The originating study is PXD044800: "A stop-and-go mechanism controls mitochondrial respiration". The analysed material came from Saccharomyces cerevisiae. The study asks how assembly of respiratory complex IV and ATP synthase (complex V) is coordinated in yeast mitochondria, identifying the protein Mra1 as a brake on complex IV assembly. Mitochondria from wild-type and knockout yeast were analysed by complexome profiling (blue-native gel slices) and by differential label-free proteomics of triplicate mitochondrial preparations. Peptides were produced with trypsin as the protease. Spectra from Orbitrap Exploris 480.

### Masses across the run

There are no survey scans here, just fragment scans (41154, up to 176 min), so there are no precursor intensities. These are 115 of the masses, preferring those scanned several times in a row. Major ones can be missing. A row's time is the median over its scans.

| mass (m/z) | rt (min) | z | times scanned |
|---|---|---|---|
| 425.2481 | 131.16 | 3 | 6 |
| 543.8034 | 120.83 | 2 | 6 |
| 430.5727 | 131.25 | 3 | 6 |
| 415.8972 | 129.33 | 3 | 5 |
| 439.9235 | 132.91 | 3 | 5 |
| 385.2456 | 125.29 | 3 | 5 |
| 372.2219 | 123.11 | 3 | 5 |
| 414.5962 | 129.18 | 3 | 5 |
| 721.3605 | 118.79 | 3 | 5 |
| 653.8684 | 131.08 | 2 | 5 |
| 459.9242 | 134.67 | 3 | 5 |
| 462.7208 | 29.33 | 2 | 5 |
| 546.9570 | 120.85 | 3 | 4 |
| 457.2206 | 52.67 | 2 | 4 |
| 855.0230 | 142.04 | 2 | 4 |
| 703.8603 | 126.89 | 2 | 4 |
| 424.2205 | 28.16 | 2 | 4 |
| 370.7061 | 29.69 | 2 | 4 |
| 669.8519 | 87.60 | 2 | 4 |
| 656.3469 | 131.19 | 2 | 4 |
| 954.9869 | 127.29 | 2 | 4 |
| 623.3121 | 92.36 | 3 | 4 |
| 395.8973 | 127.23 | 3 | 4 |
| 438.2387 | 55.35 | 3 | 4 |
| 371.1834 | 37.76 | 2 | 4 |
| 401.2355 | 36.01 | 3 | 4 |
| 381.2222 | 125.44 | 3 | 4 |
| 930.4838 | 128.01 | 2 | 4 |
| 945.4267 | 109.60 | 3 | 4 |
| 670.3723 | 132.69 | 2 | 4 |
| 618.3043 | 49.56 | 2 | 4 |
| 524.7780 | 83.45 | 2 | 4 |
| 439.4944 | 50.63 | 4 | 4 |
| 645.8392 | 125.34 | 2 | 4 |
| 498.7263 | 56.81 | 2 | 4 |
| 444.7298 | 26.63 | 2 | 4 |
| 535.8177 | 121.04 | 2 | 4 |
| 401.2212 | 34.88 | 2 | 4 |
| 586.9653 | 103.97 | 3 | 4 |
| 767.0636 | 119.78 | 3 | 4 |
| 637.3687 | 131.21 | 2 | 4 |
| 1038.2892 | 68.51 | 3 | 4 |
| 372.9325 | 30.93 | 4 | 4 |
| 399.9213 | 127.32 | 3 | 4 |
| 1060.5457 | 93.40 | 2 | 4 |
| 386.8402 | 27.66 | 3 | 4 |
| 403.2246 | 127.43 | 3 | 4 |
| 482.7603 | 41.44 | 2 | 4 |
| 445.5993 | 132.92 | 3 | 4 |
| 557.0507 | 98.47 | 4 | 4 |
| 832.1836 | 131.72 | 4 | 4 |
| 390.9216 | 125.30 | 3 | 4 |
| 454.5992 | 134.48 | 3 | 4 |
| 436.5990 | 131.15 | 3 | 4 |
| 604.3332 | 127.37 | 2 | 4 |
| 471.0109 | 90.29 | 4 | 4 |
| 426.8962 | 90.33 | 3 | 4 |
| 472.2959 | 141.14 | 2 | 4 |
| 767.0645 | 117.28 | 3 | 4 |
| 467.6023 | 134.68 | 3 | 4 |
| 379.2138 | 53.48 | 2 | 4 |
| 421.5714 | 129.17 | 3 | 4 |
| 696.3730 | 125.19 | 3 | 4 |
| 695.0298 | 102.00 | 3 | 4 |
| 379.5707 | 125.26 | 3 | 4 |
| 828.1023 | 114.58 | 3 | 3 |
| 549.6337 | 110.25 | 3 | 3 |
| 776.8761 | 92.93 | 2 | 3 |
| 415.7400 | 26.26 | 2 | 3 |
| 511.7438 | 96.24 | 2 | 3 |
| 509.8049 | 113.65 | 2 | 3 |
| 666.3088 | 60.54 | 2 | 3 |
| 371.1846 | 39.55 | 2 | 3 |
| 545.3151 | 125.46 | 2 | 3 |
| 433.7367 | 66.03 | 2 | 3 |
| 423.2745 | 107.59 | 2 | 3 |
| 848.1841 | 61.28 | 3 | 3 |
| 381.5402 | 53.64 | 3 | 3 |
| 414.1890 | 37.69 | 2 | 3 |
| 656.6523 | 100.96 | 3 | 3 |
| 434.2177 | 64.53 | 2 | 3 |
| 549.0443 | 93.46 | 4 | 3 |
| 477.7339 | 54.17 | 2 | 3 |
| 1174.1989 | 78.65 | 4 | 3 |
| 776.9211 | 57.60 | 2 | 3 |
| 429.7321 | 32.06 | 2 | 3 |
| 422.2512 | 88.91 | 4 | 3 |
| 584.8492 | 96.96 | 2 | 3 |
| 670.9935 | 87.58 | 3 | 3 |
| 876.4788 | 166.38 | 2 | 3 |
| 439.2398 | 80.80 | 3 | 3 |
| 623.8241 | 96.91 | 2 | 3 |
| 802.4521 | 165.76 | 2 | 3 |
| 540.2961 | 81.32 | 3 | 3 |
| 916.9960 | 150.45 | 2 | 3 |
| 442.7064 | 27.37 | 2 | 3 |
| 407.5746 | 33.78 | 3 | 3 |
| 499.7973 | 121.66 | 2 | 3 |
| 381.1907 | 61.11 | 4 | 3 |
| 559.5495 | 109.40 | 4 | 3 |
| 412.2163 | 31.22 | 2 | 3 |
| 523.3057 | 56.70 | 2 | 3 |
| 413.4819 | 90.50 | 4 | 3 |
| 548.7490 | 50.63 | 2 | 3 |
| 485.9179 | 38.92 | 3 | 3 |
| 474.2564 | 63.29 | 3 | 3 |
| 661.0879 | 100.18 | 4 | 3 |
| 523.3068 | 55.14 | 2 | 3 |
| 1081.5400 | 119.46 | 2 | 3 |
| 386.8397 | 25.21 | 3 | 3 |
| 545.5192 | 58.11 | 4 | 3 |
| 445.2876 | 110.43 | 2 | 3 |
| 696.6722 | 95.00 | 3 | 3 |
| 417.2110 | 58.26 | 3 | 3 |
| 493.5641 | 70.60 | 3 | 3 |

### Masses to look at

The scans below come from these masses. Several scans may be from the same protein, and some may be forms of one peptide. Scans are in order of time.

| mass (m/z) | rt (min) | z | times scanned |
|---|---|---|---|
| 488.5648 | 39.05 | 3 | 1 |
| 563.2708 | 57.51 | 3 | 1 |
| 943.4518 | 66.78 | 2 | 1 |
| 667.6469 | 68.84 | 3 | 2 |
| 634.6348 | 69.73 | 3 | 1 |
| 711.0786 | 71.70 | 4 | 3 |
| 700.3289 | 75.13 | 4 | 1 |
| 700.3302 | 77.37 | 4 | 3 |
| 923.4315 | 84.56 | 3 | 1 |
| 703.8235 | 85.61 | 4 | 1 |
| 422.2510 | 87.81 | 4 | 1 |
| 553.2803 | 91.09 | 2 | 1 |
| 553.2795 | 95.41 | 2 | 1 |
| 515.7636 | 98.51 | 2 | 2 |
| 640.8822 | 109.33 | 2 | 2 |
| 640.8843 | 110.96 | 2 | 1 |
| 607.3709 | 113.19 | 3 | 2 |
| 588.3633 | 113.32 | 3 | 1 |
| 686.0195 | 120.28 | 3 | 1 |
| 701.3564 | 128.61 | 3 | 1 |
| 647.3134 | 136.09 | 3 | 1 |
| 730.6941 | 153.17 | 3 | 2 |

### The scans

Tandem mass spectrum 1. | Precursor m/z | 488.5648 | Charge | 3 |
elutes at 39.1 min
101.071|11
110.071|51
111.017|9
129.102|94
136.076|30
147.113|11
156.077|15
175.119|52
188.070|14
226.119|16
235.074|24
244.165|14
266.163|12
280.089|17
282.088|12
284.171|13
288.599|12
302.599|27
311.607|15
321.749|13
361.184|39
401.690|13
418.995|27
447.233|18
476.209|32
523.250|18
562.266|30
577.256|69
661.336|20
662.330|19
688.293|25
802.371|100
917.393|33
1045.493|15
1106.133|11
Candidate: M[Oxidation]SALKDPQTDADR (0.99)
Peak annotations: 101.071 [imm. Q], 175.119 [y_1], 226.119 [PQ internal], 235.074 [b_2], 361.184 [y_3], 401.690 [y_7^2], 476.209 [y_4], 523.250 [y_9^2], 577.256 [y_5], 662.330 [b_6], 688.293 [y_6-NH3], 802.371 [y_7], 917.393 [y_8], 1045.493 [y_9]

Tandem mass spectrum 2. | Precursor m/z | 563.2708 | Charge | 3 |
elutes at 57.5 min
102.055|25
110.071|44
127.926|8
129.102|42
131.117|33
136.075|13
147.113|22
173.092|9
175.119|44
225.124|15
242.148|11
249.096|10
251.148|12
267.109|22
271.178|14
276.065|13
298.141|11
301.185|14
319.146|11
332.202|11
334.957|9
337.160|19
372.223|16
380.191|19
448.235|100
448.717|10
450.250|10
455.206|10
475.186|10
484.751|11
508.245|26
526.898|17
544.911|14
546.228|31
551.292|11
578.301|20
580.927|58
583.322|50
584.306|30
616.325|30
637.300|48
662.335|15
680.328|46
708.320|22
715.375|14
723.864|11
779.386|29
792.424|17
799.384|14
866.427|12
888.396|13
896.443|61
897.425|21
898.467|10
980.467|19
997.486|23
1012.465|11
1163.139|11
Candidate: HEIQEANSVDM[Oxidation]SALK (0.99)
Peak annotations: 102.055 [imm. E], 110.071 [imm. H], 129.102 [y_1-H2O], 147.113 [y_1], 249.096 [b_2-H2O], 267.109 [b_2], 319.146 [b_5^2], 380.191 [b_3], 455.206 [b_8^2], 508.245 [b_4], 616.325 [y_6-CH4SO], 637.300 [b_5], 680.328 [y_6], 708.320 [b_6], 779.386 [y_7], 866.427 [y_8], 980.467 [y_9]

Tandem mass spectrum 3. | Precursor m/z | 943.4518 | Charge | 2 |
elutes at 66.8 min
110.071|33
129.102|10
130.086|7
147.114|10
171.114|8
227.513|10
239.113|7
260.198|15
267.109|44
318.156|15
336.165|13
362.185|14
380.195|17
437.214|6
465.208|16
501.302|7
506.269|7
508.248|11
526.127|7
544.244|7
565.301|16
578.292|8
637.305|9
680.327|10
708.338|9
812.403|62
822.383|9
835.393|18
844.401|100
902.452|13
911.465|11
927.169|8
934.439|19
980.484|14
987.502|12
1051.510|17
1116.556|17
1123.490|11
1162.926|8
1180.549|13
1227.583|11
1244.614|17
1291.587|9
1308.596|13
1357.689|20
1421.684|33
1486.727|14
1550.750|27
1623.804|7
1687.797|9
Compared with scan 2, the neutral mass is about 198.10 Da heavier. Shared peaks include scan 2's y_1, y_6 and y_9. Moved by the same mass: scan 2's b_2 to 465.208 (b_4 here), b_3 to 578.292 (b_5 here), b_5 to 835.393 (b_7 here).
Candidate: TPHEIQEANSVDM[Oxidation]SALK (0.99)
Peak annotations: 110.071 [imm. H], 129.102 [y_1-H2O], 130.086 [y_1-NH3], 147.114 [y_1], 171.114 [a_2], 239.113 [HE-CO internal], 260.198 [y_2], 267.109 [HE internal], 318.156 [b_3-H2O], 336.165 [b_3], 380.195 [HEI internal], 437.214 [a_4], 465.208 [b_4], 501.302 [y_5-CH4SO], 508.248 [HEIQ internal], 565.301 [y_5], 578.292 [b_5], 680.327 [y_6], 812.403 [y_15-CH4SO^2], 835.393 [b_7], 844.401 [y_15^2], 934.439 [prec-H2O^2], 980.484 [y_9], 1051.510 [y_10], 1116.556 [y_11-CH4SO], 1180.549 [y_11], 1244.614 [y_12-CH4SO], 1291.587 [y_12-NH3], 1308.596 [y_12], 1357.689 [y_13-CH4SO], 1421.684 [y_13], 1486.727 [y_14-CH4SO], 1550.750 [y_14], 1623.804 [y_15-CH4SO], 1687.797 [y_15]

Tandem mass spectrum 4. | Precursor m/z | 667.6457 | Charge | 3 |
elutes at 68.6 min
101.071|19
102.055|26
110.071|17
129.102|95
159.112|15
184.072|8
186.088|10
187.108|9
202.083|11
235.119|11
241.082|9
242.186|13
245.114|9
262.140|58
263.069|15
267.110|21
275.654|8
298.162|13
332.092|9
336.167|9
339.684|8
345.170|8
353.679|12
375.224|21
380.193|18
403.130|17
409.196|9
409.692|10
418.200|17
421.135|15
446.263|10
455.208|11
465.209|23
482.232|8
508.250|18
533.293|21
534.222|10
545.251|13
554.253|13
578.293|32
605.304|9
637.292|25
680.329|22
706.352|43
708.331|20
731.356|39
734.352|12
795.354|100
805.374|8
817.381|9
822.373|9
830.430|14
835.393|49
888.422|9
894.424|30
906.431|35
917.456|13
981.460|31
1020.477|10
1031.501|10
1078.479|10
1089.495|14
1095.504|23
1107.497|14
Relative to scan 3, the neutral mass is about 115.03 Da heavier. The peaks in common include that scan's b_3, b_4, b_5 and b_7. Moved by the same mass: scan 3's y_1 to 262.140 (y_2 here), y_2 to 375.224 (y_3 here), y_5 to 680.329 (y_6 here), y_6 to 795.354 (y_7 here), y_9 to 1095.504 (y_10 here).
Candidate: TPHEIQEANSVDM[Oxidation]SALKD (0.99)
Peak annotations: 101.071 [imm. Q], 102.055 [imm. E], 110.071 [imm. H], 159.112 [SV-CO internal], 184.072 [NS-H2O internal], 186.088 [AN internal], 187.108 [SV internal], 202.083 [NS internal], 235.119 [PH internal], 242.186 [LK internal], 245.114 [y_2-NH3], 262.140 [y_2], 263.069 [DM[Oxidation] internal], 267.110 [HE internal], 336.167 [b_3], 345.170 [b_6-NH3^2], 353.679 [b_6^2], 375.224 [y_3], 380.193 [HEI internal], 409.196 [b_7-H2O^2], 409.692 [b_7-NH3^2], 418.200 [b_7^2], 446.263 [y_4], 465.209 [b_4], 508.250 [HEIQ internal], 533.293 [y_5], 545.251 [b_10-H2O^2], 554.253 [b_10^2], 578.293 [b_5], 605.304 [PHEIQ internal], 680.329 [y_6], 706.352 [b_6], 731.356 [y_7-CH4SO], 734.352 [PHEIQE internal], 795.354 [y_7], 817.381 [b_7-H2O], 830.430 [y_8-CH4SO], 835.393 [b_7], 888.422 [b_8-H2O], 894.424 [y_8], 906.431 [b_8], 917.456 [y_9-CH4SO], 981.460 [y_9], 1020.477 [b_9], 1031.501 [y_10-CH4SO], 1078.479 [y_10-NH3], 1089.495 [b_10-H2O], 1095.504 [y_10], 1107.497 [b_10]

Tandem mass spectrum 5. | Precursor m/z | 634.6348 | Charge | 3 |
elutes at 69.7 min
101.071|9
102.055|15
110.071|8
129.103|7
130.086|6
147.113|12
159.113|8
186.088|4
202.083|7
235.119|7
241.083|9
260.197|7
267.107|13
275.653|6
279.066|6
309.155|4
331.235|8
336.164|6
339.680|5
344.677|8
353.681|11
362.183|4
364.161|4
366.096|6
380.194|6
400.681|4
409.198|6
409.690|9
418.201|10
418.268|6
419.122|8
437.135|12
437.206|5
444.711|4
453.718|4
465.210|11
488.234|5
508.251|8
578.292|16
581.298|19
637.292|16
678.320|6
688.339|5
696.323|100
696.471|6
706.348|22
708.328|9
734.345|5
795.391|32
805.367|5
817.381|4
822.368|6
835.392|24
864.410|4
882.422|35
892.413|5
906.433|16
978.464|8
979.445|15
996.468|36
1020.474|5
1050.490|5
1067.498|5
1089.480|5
Relative to scan 3, this peptide measures about 15.99 Da heavier. Shared peaks include scan 3's b_3, b_4, b_5, b_7, y_1 and y_2. Moved by the same mass: scan 3's y_5 to 581.298, y_6 to 696.323, y_9 to 996.468, y_10 to 1067.498.
Candidate: TPHEIQEANSVDM[Dioxidation]SALK (0.90)
Peak annotations: 101.071 [imm. Q], 102.055 [imm. E], 110.071 [imm. H], 129.103 [y_1-H2O], 130.086 [y_1-NH3], 147.113 [y_1], 186.088 [AN internal], 202.083 [NS internal], 235.119 [PH internal], 260.197 [y_2], 267.107 [HE internal], 279.066 [DM[Dioxidation] internal], 331.235 [y_3], 336.164 [b_3], 344.677 [b_6-H2O^2], 353.681 [b_6^2], 362.183 [HEI-H2O internal], 364.161 [PHE internal], 366.096 [DM[Dioxidation]S internal], 380.194 [HEI internal], 409.198 [b_7-H2O^2], 409.690 [b_7-NH3^2], 418.201 [b_7^2], 418.268 [y_4], 437.135 [DM[Dioxidation]SA internal], 444.711 [b_8-H2O^2], 453.718 [b_8^2], 465.210 [b_4], 508.251 [HEIQ internal], 578.292 [b_5], 581.298 [y_5], 678.320 [y_6-H2O], 688.339 [b_6-H2O], 696.323 [y_6], 706.348 [b_6], 734.345 [PHEIQE internal], 795.391 [y_7], 817.381 [b_7-H2O], 835.392 [b_7], 864.410 [y_8-H2O], 882.422 [y_8], 892.413 [y_16-NH3^2], 906.433 [b_8], 978.464 [y_9-H2O], 979.445 [y_9-NH3], 996.468 [y_9], 1020.474 [b_9], 1050.490 [y_10-NH3], 1067.498 [y_10], 1089.480 [b_10-H2O]

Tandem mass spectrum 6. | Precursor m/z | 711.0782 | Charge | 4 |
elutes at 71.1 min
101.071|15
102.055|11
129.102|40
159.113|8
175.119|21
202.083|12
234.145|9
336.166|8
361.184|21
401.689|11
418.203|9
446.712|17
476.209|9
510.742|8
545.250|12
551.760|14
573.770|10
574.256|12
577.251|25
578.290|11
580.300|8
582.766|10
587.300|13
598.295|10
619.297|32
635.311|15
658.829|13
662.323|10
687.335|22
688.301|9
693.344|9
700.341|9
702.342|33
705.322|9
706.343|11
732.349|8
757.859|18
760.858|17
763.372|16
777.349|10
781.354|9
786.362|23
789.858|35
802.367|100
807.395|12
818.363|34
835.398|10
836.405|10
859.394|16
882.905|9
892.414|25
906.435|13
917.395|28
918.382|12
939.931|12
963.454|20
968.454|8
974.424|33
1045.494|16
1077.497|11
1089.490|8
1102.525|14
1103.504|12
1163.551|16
Candidate: TPHE[Carbamidomethyl]IQEANSVDM[Oxidation]SALKDPQTDADR (0.40); TPH[Carbamidomethyl]EIQEANSVDM[Oxidation]SALKDPQTDADR (0.15); TPHEIQE[Carbamidomethyl]ANSVDM[Oxidation]SALKDPQTDADR (0.15)
Peak annotations under the best match: 101.071 [imm. Q], 102.055 [imm. E], 175.119 [y_1], 202.083 [NS internal], 336.166 [b_3], 361.184 [y_3], 401.689 [y_7^2], 446.712 [b_7^2], 476.209 [y_4], 573.770 [b_10-H2O^2], 574.256 [b_10-NH3^2], 577.251 [y_5], 582.766 [b_10^2], 635.311 [b_5], 658.829 [y_12^2], 662.323 [PHE[Carbamidomethyl]IQ internal], 688.301 [y_6-NH3], 700.341 [y_13-CH4SO^2], 705.322 [y_6], 732.349 [y_13^2], 757.859 [y_14-CH4SO^2], 763.372 [b_6], 781.354 [y_14-NH3^2], 789.858 [y_14^2], 802.367 [y_7], 882.905 [y_16^2], 892.414 [b_7], 917.395 [y_8], 939.931 [y_17^2], 963.454 [b_8], 1045.494 [y_9], 1077.497 [b_9]

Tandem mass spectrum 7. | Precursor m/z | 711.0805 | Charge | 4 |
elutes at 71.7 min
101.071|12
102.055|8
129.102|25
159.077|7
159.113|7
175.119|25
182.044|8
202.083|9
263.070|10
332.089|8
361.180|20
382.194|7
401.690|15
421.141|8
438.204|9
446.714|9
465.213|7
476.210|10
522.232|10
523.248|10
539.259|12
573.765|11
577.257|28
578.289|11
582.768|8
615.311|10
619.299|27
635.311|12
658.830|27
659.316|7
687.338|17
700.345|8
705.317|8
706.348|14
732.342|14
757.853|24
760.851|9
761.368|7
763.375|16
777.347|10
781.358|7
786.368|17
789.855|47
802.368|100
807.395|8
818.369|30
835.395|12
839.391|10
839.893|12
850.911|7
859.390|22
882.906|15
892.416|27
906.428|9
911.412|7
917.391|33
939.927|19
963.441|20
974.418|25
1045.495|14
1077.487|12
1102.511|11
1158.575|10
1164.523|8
Candidate: [Carbamidomethyl]-TPHEIQEANSVDM[Oxidation]SALKDPQTDADR (0.45); TPH[Carbamidomethyl]EIQEANSVDM[Oxidation]SALKDPQTDADR (0.20); TPHE[Carbamidomethyl]IQEANSVDM[Oxidation]SALKDPQTDADR (0.05)
Peak annotations under the best match: 101.071 [imm. Q], 102.055 [imm. E], 159.077 [b_1], 175.119 [y_1], 202.083 [NS internal], 263.070 [DM[Oxidation] internal], 361.180 [y_3], 382.194 [b_6^2], 401.690 [y_7^2], 421.141 [DM[Oxidation]SA internal], 438.204 [b_7-NH3^2], 446.714 [b_7^2], 476.210 [y_4], 522.232 [b_4], 523.248 [y_9^2], 539.259 [b_9^2], 573.765 [b_10-H2O^2], 577.257 [y_5], 582.768 [b_10^2], 615.311 [y_11^2], 635.311 [b_5], 658.830 [y_12^2], 700.345 [y_13-CH4SO^2], 705.317 [y_6], 732.342 [y_13^2], 757.853 [y_14-CH4SO^2], 763.375 [b_6], 789.855 [y_14^2], 802.368 [y_7], 807.395 [y_15-CH4SO^2], 839.391 [y_15^2], 839.893 [y_15^2 13C], 850.911 [y_16-CH4SO^2], 882.906 [y_16^2], 892.416 [b_7], 917.391 [y_8], 939.927 [y_17^2], 963.441 [b_8], 1045.495 [y_9], 1077.487 [b_9], 1158.575 [y_10], 1164.523 [b_10]

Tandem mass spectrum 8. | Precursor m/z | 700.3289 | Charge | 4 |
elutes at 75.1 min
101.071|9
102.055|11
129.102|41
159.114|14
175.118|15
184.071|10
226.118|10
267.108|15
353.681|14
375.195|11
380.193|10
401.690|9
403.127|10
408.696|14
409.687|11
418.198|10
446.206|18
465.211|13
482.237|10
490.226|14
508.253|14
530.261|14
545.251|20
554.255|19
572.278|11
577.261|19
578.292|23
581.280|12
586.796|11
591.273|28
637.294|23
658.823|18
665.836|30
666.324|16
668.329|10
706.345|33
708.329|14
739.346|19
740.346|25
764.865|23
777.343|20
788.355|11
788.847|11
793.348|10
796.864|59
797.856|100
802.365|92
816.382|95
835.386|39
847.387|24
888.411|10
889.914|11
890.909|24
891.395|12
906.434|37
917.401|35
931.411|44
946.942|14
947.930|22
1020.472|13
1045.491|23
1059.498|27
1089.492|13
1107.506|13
Candidate: not identified

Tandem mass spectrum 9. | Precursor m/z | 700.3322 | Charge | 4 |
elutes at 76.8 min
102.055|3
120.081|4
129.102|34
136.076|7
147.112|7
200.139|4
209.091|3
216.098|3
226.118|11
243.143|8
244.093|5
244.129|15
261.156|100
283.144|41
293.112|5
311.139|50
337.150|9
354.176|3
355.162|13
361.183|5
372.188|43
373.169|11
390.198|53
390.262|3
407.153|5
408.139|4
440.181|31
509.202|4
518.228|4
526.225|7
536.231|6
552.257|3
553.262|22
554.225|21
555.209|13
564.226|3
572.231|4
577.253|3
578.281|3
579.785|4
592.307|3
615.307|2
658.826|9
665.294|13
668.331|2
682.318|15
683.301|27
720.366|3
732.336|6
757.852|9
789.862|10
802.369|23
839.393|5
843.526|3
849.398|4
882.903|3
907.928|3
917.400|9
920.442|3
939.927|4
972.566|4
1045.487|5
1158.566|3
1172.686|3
Candidate: TPHE[Methyl]IQEANSVDM[Oxidation]SALKDPQTDADR (0.35)
Peak annotations: 102.055 [imm. E], 361.183 [y_3], 552.257 [b_10-H2O^2], 577.253 [y_5], 579.785 [y_10^2], 592.307 [b_5], 615.307 [y_11^2], 658.826 [y_12^2], 720.366 [b_6], 732.336 [y_13^2], 757.852 [y_14-CH4SO^2], 789.862 [y_14^2], 802.369 [y_7], 839.393 [y_15^2], 849.398 [b_7], 882.903 [y_16^2], 907.928 [y_17-CH4SO^2], 917.400 [y_8], 920.442 [b_8], 939.927 [y_17^2], 1045.487 [y_9], 1158.566 [y_10]

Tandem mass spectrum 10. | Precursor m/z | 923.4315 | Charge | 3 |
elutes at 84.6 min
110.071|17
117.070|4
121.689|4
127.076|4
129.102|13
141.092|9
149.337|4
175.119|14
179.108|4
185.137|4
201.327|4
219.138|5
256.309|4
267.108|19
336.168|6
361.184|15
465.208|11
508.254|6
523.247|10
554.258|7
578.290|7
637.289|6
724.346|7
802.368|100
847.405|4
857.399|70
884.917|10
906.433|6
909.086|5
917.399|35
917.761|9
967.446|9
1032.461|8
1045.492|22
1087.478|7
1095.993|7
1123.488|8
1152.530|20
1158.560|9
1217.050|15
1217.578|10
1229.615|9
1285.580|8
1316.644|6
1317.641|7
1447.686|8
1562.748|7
Against scan 4, this peptide measures about 767.36 Da heavier. Shared peaks include scan 4's b_3, b_4, b_5, b_8 and b_10^2. Moved by the same mass: that scan's y_6 to 1447.686 (y_13 here).
Candidate: TPHEIQEANSVDMSALKDPQTDADR (0.99)
Peak annotations: 110.071 [imm. H], 175.119 [y_1], 267.108 [HE internal], 336.168 [b_3], 361.184 [y_3], 465.208 [b_4], 508.254 [HEIQ internal], 523.247 [y_9^2], 554.258 [b_10^2], 578.290 [b_5], 724.346 [y_13^2], 802.368 [y_7], 857.399 [y_23^3], 906.433 [b_8], 917.399 [y_8], 917.761 [prec-NH3^3], 967.446 [y_18^2], 1045.492 [y_9], 1087.478 [y_20-NH3^2], 1095.993 [y_20^2], 1152.530 [y_21^2], 1158.560 [y_10], 1217.050 [y_22^2], 1229.615 [y_11], 1285.580 [y_23^2], 1316.644 [y_12], 1317.641 [y_12 13C], 1447.686 [y_13]

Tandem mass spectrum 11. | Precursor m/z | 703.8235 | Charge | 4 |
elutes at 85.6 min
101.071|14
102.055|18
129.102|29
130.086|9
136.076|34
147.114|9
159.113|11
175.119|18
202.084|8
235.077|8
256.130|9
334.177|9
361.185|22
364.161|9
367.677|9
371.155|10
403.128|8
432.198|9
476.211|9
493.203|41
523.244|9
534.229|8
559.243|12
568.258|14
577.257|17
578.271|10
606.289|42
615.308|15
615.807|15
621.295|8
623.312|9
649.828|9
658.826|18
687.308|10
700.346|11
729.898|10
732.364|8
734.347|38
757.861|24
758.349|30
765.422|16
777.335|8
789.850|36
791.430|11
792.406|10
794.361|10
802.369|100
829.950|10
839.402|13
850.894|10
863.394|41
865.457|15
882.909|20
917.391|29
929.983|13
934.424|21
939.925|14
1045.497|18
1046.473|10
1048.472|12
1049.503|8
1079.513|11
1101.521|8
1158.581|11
Compared with scan 10, the neutral mass is about 43.99 Da heavier. The peaks in common include that scan's y_1, y_3, y_7, y_8, y_9, y_9^2 and y_10.
Candidate: [Formyl]-TPHEIQEANSVDM[Oxidation]SALKDPQTDADR (0.85)
Peak annotations: 101.071 [imm. Q], 102.055 [a_1], 175.119 [y_1], 202.084 [NS internal], 235.077 [M[Oxidation]S internal], 361.185 [y_3], 364.161 [b_3], 367.677 [b_6^2], 432.198 [b_7^2], 476.211 [y_4], 493.203 [b_4], 523.244 [y_9^2], 559.243 [y_5-H2O], 568.258 [b_10^2], 577.257 [y_5], 606.289 [b_5], 615.308 [y_11^2], 615.807 [y_11^2 13C], 649.828 [y_12-H2O^2], 658.826 [y_12^2], 687.308 [y_6-H2O], 734.347 [b_6], 757.861 [y_14-CH4SO^2], 789.850 [y_14^2], 802.369 [y_7], 839.402 [y_15^2], 863.394 [b_7], 882.909 [y_16^2], 917.391 [y_8], 934.424 [b_8], 939.925 [y_17^2], 1045.497 [y_9], 1048.472 [b_9], 1158.581 [y_10]

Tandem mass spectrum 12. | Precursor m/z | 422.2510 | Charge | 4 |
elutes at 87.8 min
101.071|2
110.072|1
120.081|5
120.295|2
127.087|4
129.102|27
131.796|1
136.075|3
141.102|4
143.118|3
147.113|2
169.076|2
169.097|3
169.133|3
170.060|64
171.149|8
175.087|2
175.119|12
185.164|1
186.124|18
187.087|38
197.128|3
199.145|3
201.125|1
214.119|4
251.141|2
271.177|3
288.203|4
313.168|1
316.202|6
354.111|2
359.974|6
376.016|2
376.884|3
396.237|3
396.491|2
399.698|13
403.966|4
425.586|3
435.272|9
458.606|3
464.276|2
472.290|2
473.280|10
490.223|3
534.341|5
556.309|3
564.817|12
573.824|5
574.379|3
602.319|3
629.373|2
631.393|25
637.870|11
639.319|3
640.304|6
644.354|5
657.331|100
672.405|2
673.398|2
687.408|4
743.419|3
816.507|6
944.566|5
Candidate: NVVVKW[Oxidation]QGKPVFIR (0.90)
Peak annotations: 101.071 [imm. Q], 120.081 [imm. F], 175.119 [y_1], 186.124 [a_2], 214.119 [b_2], 271.177 [y_2-NH3], 288.203 [y_2], 316.202 [y_5^2], 425.586 [y_10^3], 435.272 [y_3], 458.606 [y_11^3], 464.276 [y_8-NH3^2], 472.290 [KPVF internal], 534.341 [y_4], 573.824 [y_9^2], 631.393 [y_5], 637.870 [y_10^2], 687.408 [y_11^2], 816.507 [y_7], 944.566 [y_8]

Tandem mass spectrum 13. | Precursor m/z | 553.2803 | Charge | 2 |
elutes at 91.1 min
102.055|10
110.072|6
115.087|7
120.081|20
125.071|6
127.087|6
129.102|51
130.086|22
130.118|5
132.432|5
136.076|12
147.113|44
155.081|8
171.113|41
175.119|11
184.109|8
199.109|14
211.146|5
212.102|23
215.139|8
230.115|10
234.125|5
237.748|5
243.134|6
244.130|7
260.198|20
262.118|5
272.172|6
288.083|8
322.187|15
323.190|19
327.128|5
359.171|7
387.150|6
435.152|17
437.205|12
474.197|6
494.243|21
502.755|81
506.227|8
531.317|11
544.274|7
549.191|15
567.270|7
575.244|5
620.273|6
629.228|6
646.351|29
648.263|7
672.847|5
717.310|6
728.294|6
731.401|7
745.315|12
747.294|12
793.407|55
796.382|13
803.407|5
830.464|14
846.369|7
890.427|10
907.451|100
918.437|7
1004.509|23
Candidate: TPNFDD[Carbamidomethyl]VLK (0.85)
Peak annotations: 120.081 [imm. F], 129.102 [y_1-H2O], 130.086 [y_1-NH3], 147.113 [y_1], 171.113 [a_2], 184.109 [PN-CO internal], 199.109 [b_2], 212.102 [PN internal], 234.125 [NF-CO internal], 260.198 [y_2], 262.118 [NF internal], 288.083 [DD[Carbamidomethyl] internal], 359.171 [PNF internal], 387.150 [DD[Carbamidomethyl]V internal], 435.152 [FDD[Carbamidomethyl] internal], 474.197 [PNFD internal], 494.243 [y_8-NH3^2], 502.755 [y_8^2], 531.317 [y_4], 544.274 [prec-H2O^2], 549.191 [NFDD[Carbamidomethyl] internal], 575.244 [b_5], 646.351 [y_5], 745.315 [PNFDD[Carbamidomethyl]V internal], 747.294 [b_6], 793.407 [y_6], 846.369 [b_7], 890.427 [y_7-NH3], 907.451 [y_7], 1004.509 [y_8]

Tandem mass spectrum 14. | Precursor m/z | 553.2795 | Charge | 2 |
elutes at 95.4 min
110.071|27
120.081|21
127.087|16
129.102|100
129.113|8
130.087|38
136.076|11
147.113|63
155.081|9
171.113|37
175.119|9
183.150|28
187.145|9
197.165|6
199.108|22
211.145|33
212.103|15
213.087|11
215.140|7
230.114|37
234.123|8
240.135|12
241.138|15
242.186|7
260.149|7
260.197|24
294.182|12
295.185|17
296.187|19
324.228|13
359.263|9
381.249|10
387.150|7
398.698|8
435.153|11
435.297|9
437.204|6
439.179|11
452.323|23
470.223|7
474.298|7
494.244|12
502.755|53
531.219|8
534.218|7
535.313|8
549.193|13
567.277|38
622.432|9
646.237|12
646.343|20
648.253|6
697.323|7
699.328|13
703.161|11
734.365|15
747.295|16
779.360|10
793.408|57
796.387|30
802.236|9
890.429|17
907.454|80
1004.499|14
Same precursor as scan 13, but 4 min later. A modification may sit on another residue here, which would move the fragments between the two sites. The peaks in common include scan 13's b_6, y_1, y_2, y_5, y_6, y_7, y_8 and y_8^2.
Candidate: TPNFD[Carbamidomethyl]DVLK (0.65); TPNFDD[Carbamidomethyl]VLK (0.10)
Peak annotations under the best match: 120.081 [imm. F], 129.102 [y_1-H2O], 130.087 [y_1-NH3], 147.113 [y_1], 171.113 [a_2], 199.108 [b_2], 212.103 [PN internal], 242.186 [y_2-H2O], 260.197 [y_2], 359.263 [y_3], 387.150 [D[Carbamidomethyl]DV internal], 435.153 [FD[Carbamidomethyl]D internal], 474.298 [y_4], 494.244 [y_8-NH3^2], 502.755 [y_8^2], 531.219 [PNFD[Carbamidomethyl] internal], 534.218 [FD[Carbamidomethyl]DV internal], 549.193 [NFD[Carbamidomethyl]D internal], 646.343 [y_5], 747.295 [b_6], 793.408 [y_6], 890.429 [y_7-NH3], 907.454 [y_7], 1004.499 [y_8]

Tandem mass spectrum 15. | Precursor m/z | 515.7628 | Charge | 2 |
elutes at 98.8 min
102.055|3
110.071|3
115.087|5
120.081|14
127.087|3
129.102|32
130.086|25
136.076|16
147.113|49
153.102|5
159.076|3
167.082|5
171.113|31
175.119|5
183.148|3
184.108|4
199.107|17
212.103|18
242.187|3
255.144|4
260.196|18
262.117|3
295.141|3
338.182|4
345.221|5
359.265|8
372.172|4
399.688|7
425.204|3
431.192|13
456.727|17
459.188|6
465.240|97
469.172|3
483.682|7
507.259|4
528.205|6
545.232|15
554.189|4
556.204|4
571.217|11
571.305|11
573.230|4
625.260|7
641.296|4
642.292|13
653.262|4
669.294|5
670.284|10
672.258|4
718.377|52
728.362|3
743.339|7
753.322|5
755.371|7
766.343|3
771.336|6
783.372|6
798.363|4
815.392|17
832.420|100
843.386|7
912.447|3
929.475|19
Candidate: TPNFD[Dehydrated]DVLK (0.45); TPNFDD[Dehydrated]VLK (0.40)
Peak annotations under the best match: 120.081 [imm. F], 129.102 [y_1-H2O], 130.086 [y_1-NH3], 147.113 [y_1], 171.113 [a_2], 184.108 [PN-CO internal], 199.107 [b_2], 212.103 [PN internal], 242.187 [y_2-H2O], 260.196 [y_2], 262.117 [NF internal], 295.141 [b_3-H2O], 359.265 [y_3], 425.204 [D[Dehydrated]DVL internal], 456.727 [y_8-NH3^2], 459.188 [FD[Dehydrated]DV internal], 465.240 [y_8^2], 571.217 [PNFD[Dehydrated]D internal], 571.305 [y_5], 670.284 [PNFD[Dehydrated]DV internal], 672.258 [b_6], 718.377 [y_6], 743.339 [a_7], 753.322 [b_7-H2O], 771.336 [b_7], 815.392 [y_7-NH3], 832.420 [y_7], 912.447 [y_8-NH3], 929.475 [y_8]

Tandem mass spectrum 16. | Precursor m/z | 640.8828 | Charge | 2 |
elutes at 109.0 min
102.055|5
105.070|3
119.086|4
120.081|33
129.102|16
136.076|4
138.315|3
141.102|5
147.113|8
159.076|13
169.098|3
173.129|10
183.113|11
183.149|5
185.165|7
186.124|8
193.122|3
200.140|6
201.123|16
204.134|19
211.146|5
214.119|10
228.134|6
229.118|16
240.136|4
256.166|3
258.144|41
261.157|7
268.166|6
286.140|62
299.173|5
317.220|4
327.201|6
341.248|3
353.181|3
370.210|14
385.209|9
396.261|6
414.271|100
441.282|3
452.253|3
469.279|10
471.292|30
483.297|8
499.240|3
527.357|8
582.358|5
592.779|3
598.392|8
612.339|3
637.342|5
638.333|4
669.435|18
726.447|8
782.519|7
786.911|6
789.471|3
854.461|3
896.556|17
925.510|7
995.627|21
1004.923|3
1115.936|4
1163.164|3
Candidate: [Carbamidomethyl]-VEVNLAAIPLGK (0.40); VE[Carbamidomethyl]VNLAAIPLGK (0.35)
Peak annotations under the best match: 102.055 [imm. E], 129.102 [a_1], 147.113 [y_1], 183.149 [IP-CO internal], 186.124 [y_2-H2O], 200.140 [NL-CO internal], 201.123 [EV-CO internal], 204.134 [y_2], 211.146 [IP internal], 214.119 [VN internal], 228.134 [NL internal], 229.118 [EV internal], 256.166 [LAA internal], 258.144 [a_2], 268.166 [PLG internal], 286.140 [b_2], 299.173 [NLA internal], 317.220 [y_3], 327.201 [VNL internal], 370.210 [NLAA internal], 385.209 [b_3], 396.261 [y_4-H2O], 414.271 [y_4], 527.357 [y_5], 598.392 [y_6], 612.339 [b_5], 669.435 [y_7], 782.519 [y_8], 896.556 [y_9], 995.627 [y_10]

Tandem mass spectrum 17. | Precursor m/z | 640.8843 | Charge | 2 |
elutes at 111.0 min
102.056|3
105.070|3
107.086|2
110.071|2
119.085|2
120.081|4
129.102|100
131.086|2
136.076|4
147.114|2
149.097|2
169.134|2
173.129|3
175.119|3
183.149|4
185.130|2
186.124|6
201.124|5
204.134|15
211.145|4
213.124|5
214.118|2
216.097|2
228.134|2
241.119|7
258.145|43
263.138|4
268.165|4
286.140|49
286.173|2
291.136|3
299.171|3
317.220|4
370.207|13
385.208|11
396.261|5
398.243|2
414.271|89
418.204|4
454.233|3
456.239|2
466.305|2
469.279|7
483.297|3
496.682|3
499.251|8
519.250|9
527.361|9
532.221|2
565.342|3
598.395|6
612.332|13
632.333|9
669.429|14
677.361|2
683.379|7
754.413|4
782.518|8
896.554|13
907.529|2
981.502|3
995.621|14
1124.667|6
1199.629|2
Candidate: [Carbamidomethyl]-VEVNLAAIPLGK (0.85)
Peak annotations: 102.056 [imm. E], 129.102 [a_1], 147.114 [y_1], 183.149 [IP-CO internal], 185.130 [LA internal], 186.124 [y_2-H2O], 204.134 [y_2], 211.145 [IP internal], 214.118 [VN internal], 228.134 [NL internal], 258.145 [a_2], 268.165 [PLG internal], 286.140 [b_2], 299.171 [NLA internal], 317.220 [y_3], 370.207 [NLAA internal], 385.208 [b_3], 396.261 [y_4-H2O], 398.243 [VNLA internal], 414.271 [y_4], 499.251 [b_4], 527.361 [y_5], 598.395 [y_6], 612.332 [b_5], 669.429 [y_7], 683.379 [b_6], 754.413 [b_7], 782.518 [y_8], 896.554 [y_9], 995.621 [y_10], 1124.667 [y_11]

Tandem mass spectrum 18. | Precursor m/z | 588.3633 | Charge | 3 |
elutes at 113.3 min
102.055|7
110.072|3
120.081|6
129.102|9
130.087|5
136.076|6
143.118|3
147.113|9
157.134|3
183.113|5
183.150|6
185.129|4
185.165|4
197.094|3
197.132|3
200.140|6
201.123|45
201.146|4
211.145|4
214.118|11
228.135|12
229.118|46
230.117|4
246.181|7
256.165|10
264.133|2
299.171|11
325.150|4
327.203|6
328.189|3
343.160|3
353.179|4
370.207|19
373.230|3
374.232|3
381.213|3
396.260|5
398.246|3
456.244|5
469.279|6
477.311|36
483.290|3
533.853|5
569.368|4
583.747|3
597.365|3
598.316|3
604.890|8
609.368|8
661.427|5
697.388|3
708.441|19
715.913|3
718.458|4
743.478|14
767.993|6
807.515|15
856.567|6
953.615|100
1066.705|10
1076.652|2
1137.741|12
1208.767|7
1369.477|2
Candidate: VEVNLAAIPLGKNVVVK (0.99)
Peak annotations: 102.055 [imm. E], 129.102 [y_1-H2O], 130.087 [y_1-NH3], 147.113 [y_1], 157.134 [LA-CO internal], 183.150 [IP-CO internal], 185.129 [LA internal], 200.140 [NL-CO internal], 201.123 [a_2], 211.145 [IP internal], 214.118 [VN internal], 228.135 [NL internal], 229.118 [b_2], 246.181 [y_2], 256.165 [LAA internal], 299.171 [NLA internal], 325.150 [EVN-H2O internal], 327.203 [VNL internal], 328.189 [b_3], 343.160 [EVN internal], 370.207 [NLAA internal], 396.260 [PLGK internal], 456.244 [EVNL internal], 477.311 [y_9^2], 533.853 [y_10^2], 569.368 [y_11^2], 604.890 [y_12^2], 609.368 [PLGKNV internal], 661.427 [y_13^2], 697.388 [b_7], 718.458 [y_14^2], 743.478 [y_7], 767.993 [y_15^2], 856.567 [y_8], 953.615 [y_9], 1066.705 [y_10], 1137.741 [y_11], 1208.767 [y_12]

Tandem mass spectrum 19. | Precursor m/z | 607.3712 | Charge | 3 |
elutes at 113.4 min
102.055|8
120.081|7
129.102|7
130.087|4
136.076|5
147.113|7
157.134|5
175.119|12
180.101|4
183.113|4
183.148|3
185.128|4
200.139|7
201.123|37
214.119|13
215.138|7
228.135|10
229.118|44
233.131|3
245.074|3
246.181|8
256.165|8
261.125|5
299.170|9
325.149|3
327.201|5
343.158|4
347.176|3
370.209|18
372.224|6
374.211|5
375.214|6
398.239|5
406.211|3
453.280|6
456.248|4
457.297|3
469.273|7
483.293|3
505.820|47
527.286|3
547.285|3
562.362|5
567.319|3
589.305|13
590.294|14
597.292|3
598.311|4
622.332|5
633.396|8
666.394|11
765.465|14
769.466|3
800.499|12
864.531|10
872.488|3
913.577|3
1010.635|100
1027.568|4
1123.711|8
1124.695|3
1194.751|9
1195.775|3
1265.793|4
Compared with scan 18, this peptide measures about 57.02 Da heavier. Shared peaks include scan 18's b_2, y_1 and y_2. Shifted by that mass, divided by the ion's charge: that scan's y_7 to 800.499, y_8 to 913.577, y_9 to 1010.635, y_9^2 to 505.820, y_10 to 1123.711.
Candidate: VEVNLAAIPLGK[Carbamidomethyl]NVVVK (0.70)
Peak annotations: 102.055 [imm. E], 129.102 [y_1-H2O], 130.087 [y_1-NH3], 147.113 [y_1], 157.134 [LA-CO internal], 185.128 [LA internal], 200.139 [NL-CO internal], 201.123 [a_2], 214.119 [VN internal], 228.135 [NL internal], 229.118 [b_2], 246.181 [y_2], 256.165 [LAA internal], 299.170 [NLA internal], 325.149 [EVN-H2O internal], 327.201 [VNL internal], 343.158 [EVN internal], 370.209 [NLAA internal], 398.239 [VNLA internal], 453.280 [PLGK[Carbamidomethyl] internal], 456.248 [EVNL internal], 457.297 [y_8^2], 505.820 [y_9^2], 562.362 [y_10^2], 633.396 [y_12^2], 666.394 [PLGK[Carbamidomethyl]NV internal], 800.499 [y_7], 913.577 [y_8], 1010.635 [y_9], 1123.711 [y_10], 1194.751 [y_11], 1265.793 [y_12]

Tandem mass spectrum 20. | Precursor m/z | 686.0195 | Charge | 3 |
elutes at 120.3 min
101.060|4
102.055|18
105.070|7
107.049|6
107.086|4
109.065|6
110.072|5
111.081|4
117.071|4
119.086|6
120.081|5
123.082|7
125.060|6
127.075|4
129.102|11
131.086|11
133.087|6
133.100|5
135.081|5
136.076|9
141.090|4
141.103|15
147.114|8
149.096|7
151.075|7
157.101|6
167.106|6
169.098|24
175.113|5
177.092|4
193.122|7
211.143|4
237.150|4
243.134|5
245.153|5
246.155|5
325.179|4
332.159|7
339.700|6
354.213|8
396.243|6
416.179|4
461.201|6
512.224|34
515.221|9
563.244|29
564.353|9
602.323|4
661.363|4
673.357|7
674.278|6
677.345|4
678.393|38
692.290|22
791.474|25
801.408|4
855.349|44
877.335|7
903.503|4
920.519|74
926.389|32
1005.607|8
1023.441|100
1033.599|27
Candidate: KGPAPLNLEIPAYEFD[Dehydrated]GDK (0.45); KGPAPLNLEIPAYEFDGD[Dehydrated]K (0.45)
Peak annotations under the best match: 102.055 [imm. E], 120.081 [imm. F], 129.102 [y_1-H2O], 133.087 [b_3-H2O^2], 136.076 [imm. Y], 147.114 [y_1], 169.098 [b_2-NH3], 211.143 [PL internal], 243.134 [LE internal], 332.159 [PAY internal], 339.700 [b_7^2], 354.213 [b_4], 396.243 [b_8^2], 416.179 [y_4], 461.201 [PAYE internal], 512.224 [y_9^2], 563.244 [y_5], 564.353 [b_6], 661.363 [b_7-NH3], 674.278 [y_6-H2O], 678.393 [b_7], 692.290 [y_6], 791.474 [b_8], 855.349 [y_7], 903.503 [b_9-NH3], 920.519 [b_9], 926.389 [y_8], 1005.607 [a_10], 1023.441 [y_9], 1033.599 [b_10]

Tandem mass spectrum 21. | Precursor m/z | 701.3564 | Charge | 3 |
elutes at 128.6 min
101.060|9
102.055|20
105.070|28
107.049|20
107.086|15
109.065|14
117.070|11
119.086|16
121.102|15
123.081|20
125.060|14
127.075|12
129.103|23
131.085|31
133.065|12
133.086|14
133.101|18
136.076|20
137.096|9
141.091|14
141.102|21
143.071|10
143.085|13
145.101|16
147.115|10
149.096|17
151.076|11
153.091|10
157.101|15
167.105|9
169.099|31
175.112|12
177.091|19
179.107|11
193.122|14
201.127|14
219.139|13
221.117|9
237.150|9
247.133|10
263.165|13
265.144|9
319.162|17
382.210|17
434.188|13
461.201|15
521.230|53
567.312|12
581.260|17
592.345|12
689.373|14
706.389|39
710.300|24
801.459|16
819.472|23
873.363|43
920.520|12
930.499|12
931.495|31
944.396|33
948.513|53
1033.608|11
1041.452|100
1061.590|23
Candidate: [Formyl]-KGPAPLNLEIPAYEFDGDK (0.55)
Peak annotations: 102.055 [imm. E], 129.103 [a_1], 136.076 [imm. Y], 147.115 [y_1], 319.162 [y_3], 382.210 [b_4], 434.188 [y_4], 461.201 [PAYE internal], 521.230 [y_9^2], 567.312 [PLNLE internal], 581.260 [y_5], 592.345 [b_6], 706.389 [b_7], 710.300 [y_6], 801.459 [b_8-H2O], 819.472 [b_8], 873.363 [y_7], 920.520 [a_9], 930.499 [b_9-H2O], 931.495 [b_9-NH3], 944.396 [y_8], 948.513 [b_9], 1033.608 [a_10], 1041.452 [y_9], 1061.590 [b_10]

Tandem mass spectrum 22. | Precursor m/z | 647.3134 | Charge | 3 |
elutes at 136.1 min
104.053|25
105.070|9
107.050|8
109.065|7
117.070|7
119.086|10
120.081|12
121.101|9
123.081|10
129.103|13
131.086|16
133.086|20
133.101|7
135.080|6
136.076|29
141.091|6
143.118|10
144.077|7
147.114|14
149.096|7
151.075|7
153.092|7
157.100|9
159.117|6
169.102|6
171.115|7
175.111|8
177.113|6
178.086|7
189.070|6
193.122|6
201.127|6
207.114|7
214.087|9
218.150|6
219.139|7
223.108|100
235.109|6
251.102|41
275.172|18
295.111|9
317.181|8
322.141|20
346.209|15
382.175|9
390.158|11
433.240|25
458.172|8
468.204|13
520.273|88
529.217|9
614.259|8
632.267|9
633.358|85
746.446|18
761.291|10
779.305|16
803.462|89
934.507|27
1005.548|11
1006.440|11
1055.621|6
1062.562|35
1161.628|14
Candidate: SYAYFM[Oxidation]VGAMGLLSSAGAK (0.99)
Peak annotations: 104.053 [imm. M], 120.081 [imm. F], 129.103 [y_1-H2O], 136.076 [imm. Y], 143.118 [GL-CO internal], 147.114 [y_1], 171.115 [GL internal], 189.070 [MG internal], 201.127 [y_2-NH3], 207.114 [YA-CO internal], 218.150 [y_2], 223.108 [a_2], 235.109 [YA internal], 251.102 [b_2], 275.172 [y_3], 295.111 [FM[Oxidation] internal], 317.181 [y_7^2], 322.141 [b_3], 346.209 [y_4], 382.175 [AYF internal], 433.240 [y_5], 458.172 [YFM[Oxidation] internal], 520.273 [y_6], 614.259 [b_5-H2O], 632.267 [b_5], 633.358 [y_7], 746.446 [y_8], 761.291 [b_6-H2O], 779.305 [b_6], 803.462 [y_9], 934.507 [y_10], 1005.548 [y_11], 1006.440 [b_9], 1062.562 [y_12], 1161.628 [y_13]

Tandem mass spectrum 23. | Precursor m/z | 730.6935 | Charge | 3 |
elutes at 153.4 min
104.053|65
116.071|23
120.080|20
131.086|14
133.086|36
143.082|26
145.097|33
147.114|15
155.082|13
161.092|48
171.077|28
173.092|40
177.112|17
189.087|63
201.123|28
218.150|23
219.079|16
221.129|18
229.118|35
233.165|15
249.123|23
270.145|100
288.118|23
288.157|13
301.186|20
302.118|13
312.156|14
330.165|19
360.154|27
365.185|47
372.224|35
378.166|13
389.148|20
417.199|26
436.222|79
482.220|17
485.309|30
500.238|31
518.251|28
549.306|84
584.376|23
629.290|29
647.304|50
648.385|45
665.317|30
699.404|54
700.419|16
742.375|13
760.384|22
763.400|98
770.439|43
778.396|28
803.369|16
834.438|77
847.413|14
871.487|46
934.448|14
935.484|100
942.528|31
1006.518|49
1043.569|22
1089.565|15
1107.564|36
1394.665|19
Candidate: STVETFISSMTATADVLAM[Oxidation]AK (0.99)
Peak annotations: 104.053 [imm. M], 120.080 [imm. F], 145.097 [TA-CO internal], 147.114 [y_1], 155.082 [TA-H2O internal], 161.092 [a_2], 171.077 [b_2-H2O], 173.092 [TA internal], 189.087 [b_2], 201.123 [y_2-NH3], 218.150 [y_2], 219.079 [SM internal], 221.129 [TF-CO internal], 229.118 [VE internal], 249.123 [TF internal], 270.145 [b_3-H2O], 288.118 [TAD internal], 288.157 [b_3], 301.186 [y_3-CH4SO], 312.156 [TVE-H2O internal], 330.165 [TVE internal], 360.154 [ETF-H2O internal], 365.185 [y_3], 372.224 [y_4-CH4SO], 378.166 [ETF internal], 417.199 [b_4], 436.222 [y_4], 485.309 [y_5-CH4SO], 500.238 [b_5-H2O], 518.251 [b_5], 549.306 [y_5], 584.376 [y_6-CH4SO], 647.304 [b_6-H2O], 665.317 [b_6], 699.404 [y_7-CH4SO], 760.384 [b_7-H2O], 763.400 [y_7], 770.439 [y_8-CH4SO], 778.396 [b_7], 834.438 [y_8], 847.413 [b_8-H2O], 871.487 [y_9-CH4SO], 934.448 [b_9-H2O], 935.484 [y_9], 942.528 [y_10-CH4SO], 1006.518 [y_10], 1043.569 [y_11-CH4SO], 1089.565 [y_11-H2O], 1107.564 [y_11], 1394.665 [y_14-H2O]

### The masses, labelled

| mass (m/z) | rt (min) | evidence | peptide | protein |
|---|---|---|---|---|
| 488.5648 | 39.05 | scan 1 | M[Oxidation]SALKDPQTDADR | RIP1 |
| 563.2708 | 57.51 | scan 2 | HEIQEANSVDM[Oxidation]SALK | RIP1 |
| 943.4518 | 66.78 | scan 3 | TPHEIQEANSVDM[Oxidation]SALK | RIP1 |
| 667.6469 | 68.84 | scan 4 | TPHEIQEANSVDM[Oxidation]SALKD | RIP1 |
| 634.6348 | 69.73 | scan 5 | TPHEIQEANSVDM[Dioxidation]SALK | RIP1 |
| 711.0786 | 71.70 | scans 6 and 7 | [Carbamidomethyl]-TPHEIQEANSVDM[Oxidation]SALKDPQTDADR (only a guess) | RIP1, if the peptide is right |
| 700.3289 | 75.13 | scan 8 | unknown | - |
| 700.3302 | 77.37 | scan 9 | TPHE[Methyl]IQEANSVDM[Oxidation]SALKDPQTDADR (only a guess) | RIP1, if the peptide is right |
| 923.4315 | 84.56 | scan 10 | TPHEIQEANSVDMSALKDPQTDADR | RIP1 |
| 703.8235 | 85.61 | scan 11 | [Formyl]-TPHEIQEANSVDM[Oxidation]SALKDPQTDADR | RIP1 |
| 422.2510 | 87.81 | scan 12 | NVVVKW[Oxidation]QGKPVFIR | RIP1 |
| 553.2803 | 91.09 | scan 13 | TPNFDD[Carbamidomethyl]VLK | RIP1 |
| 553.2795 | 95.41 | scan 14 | TPNFD[Carbamidomethyl]DVLK (uncertain) | RIP1, if the peptide is right |
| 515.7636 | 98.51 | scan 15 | TPNFD[Dehydrated]DVLK (site uncertain) | RIP1 |
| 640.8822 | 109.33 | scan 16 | [Carbamidomethyl]-VEVNLAAIPLGK (only a guess) | RIP1, if the peptide is right |
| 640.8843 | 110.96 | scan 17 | [Carbamidomethyl]-VEVNLAAIPLGK | RIP1 |
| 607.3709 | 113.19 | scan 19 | VEVNLAAIPLGK[Carbamidomethyl]NVVVK (uncertain) | RIP1, if the peptide is right |
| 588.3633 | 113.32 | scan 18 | VEVNLAAIPLGKNVVVK | RIP1 |
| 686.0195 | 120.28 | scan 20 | KGPAPLNLEIPAYEFD[Dehydrated]GDK (site uncertain) | RIP1 |
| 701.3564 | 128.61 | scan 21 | [Formyl]-KGPAPLNLEIPAYEFDGDK (uncertain) | RIP1, if the peptide is right |
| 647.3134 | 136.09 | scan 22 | SYAYFM[Oxidation]VGAMGLLSSAGAK | RIP1 |
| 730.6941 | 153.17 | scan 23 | STVETFISSMTATADVLAM[Oxidation]AK | RIP1 |

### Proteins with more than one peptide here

- Scans 1, 2, 3, 4, 5, 10, 11, 12, 13, 15, 17, 18, 20, 22 and 23: 12 peptides of Cytochrome b-c1 complex subunit Rieske, mitochondrial (RIP1, P08067). These scans cover residues 36-44, 54-119, 122-146 and 193-211 of its 215 residues. Scans 6, 7, 9, 14, 16, 19 and 21 may belong here too.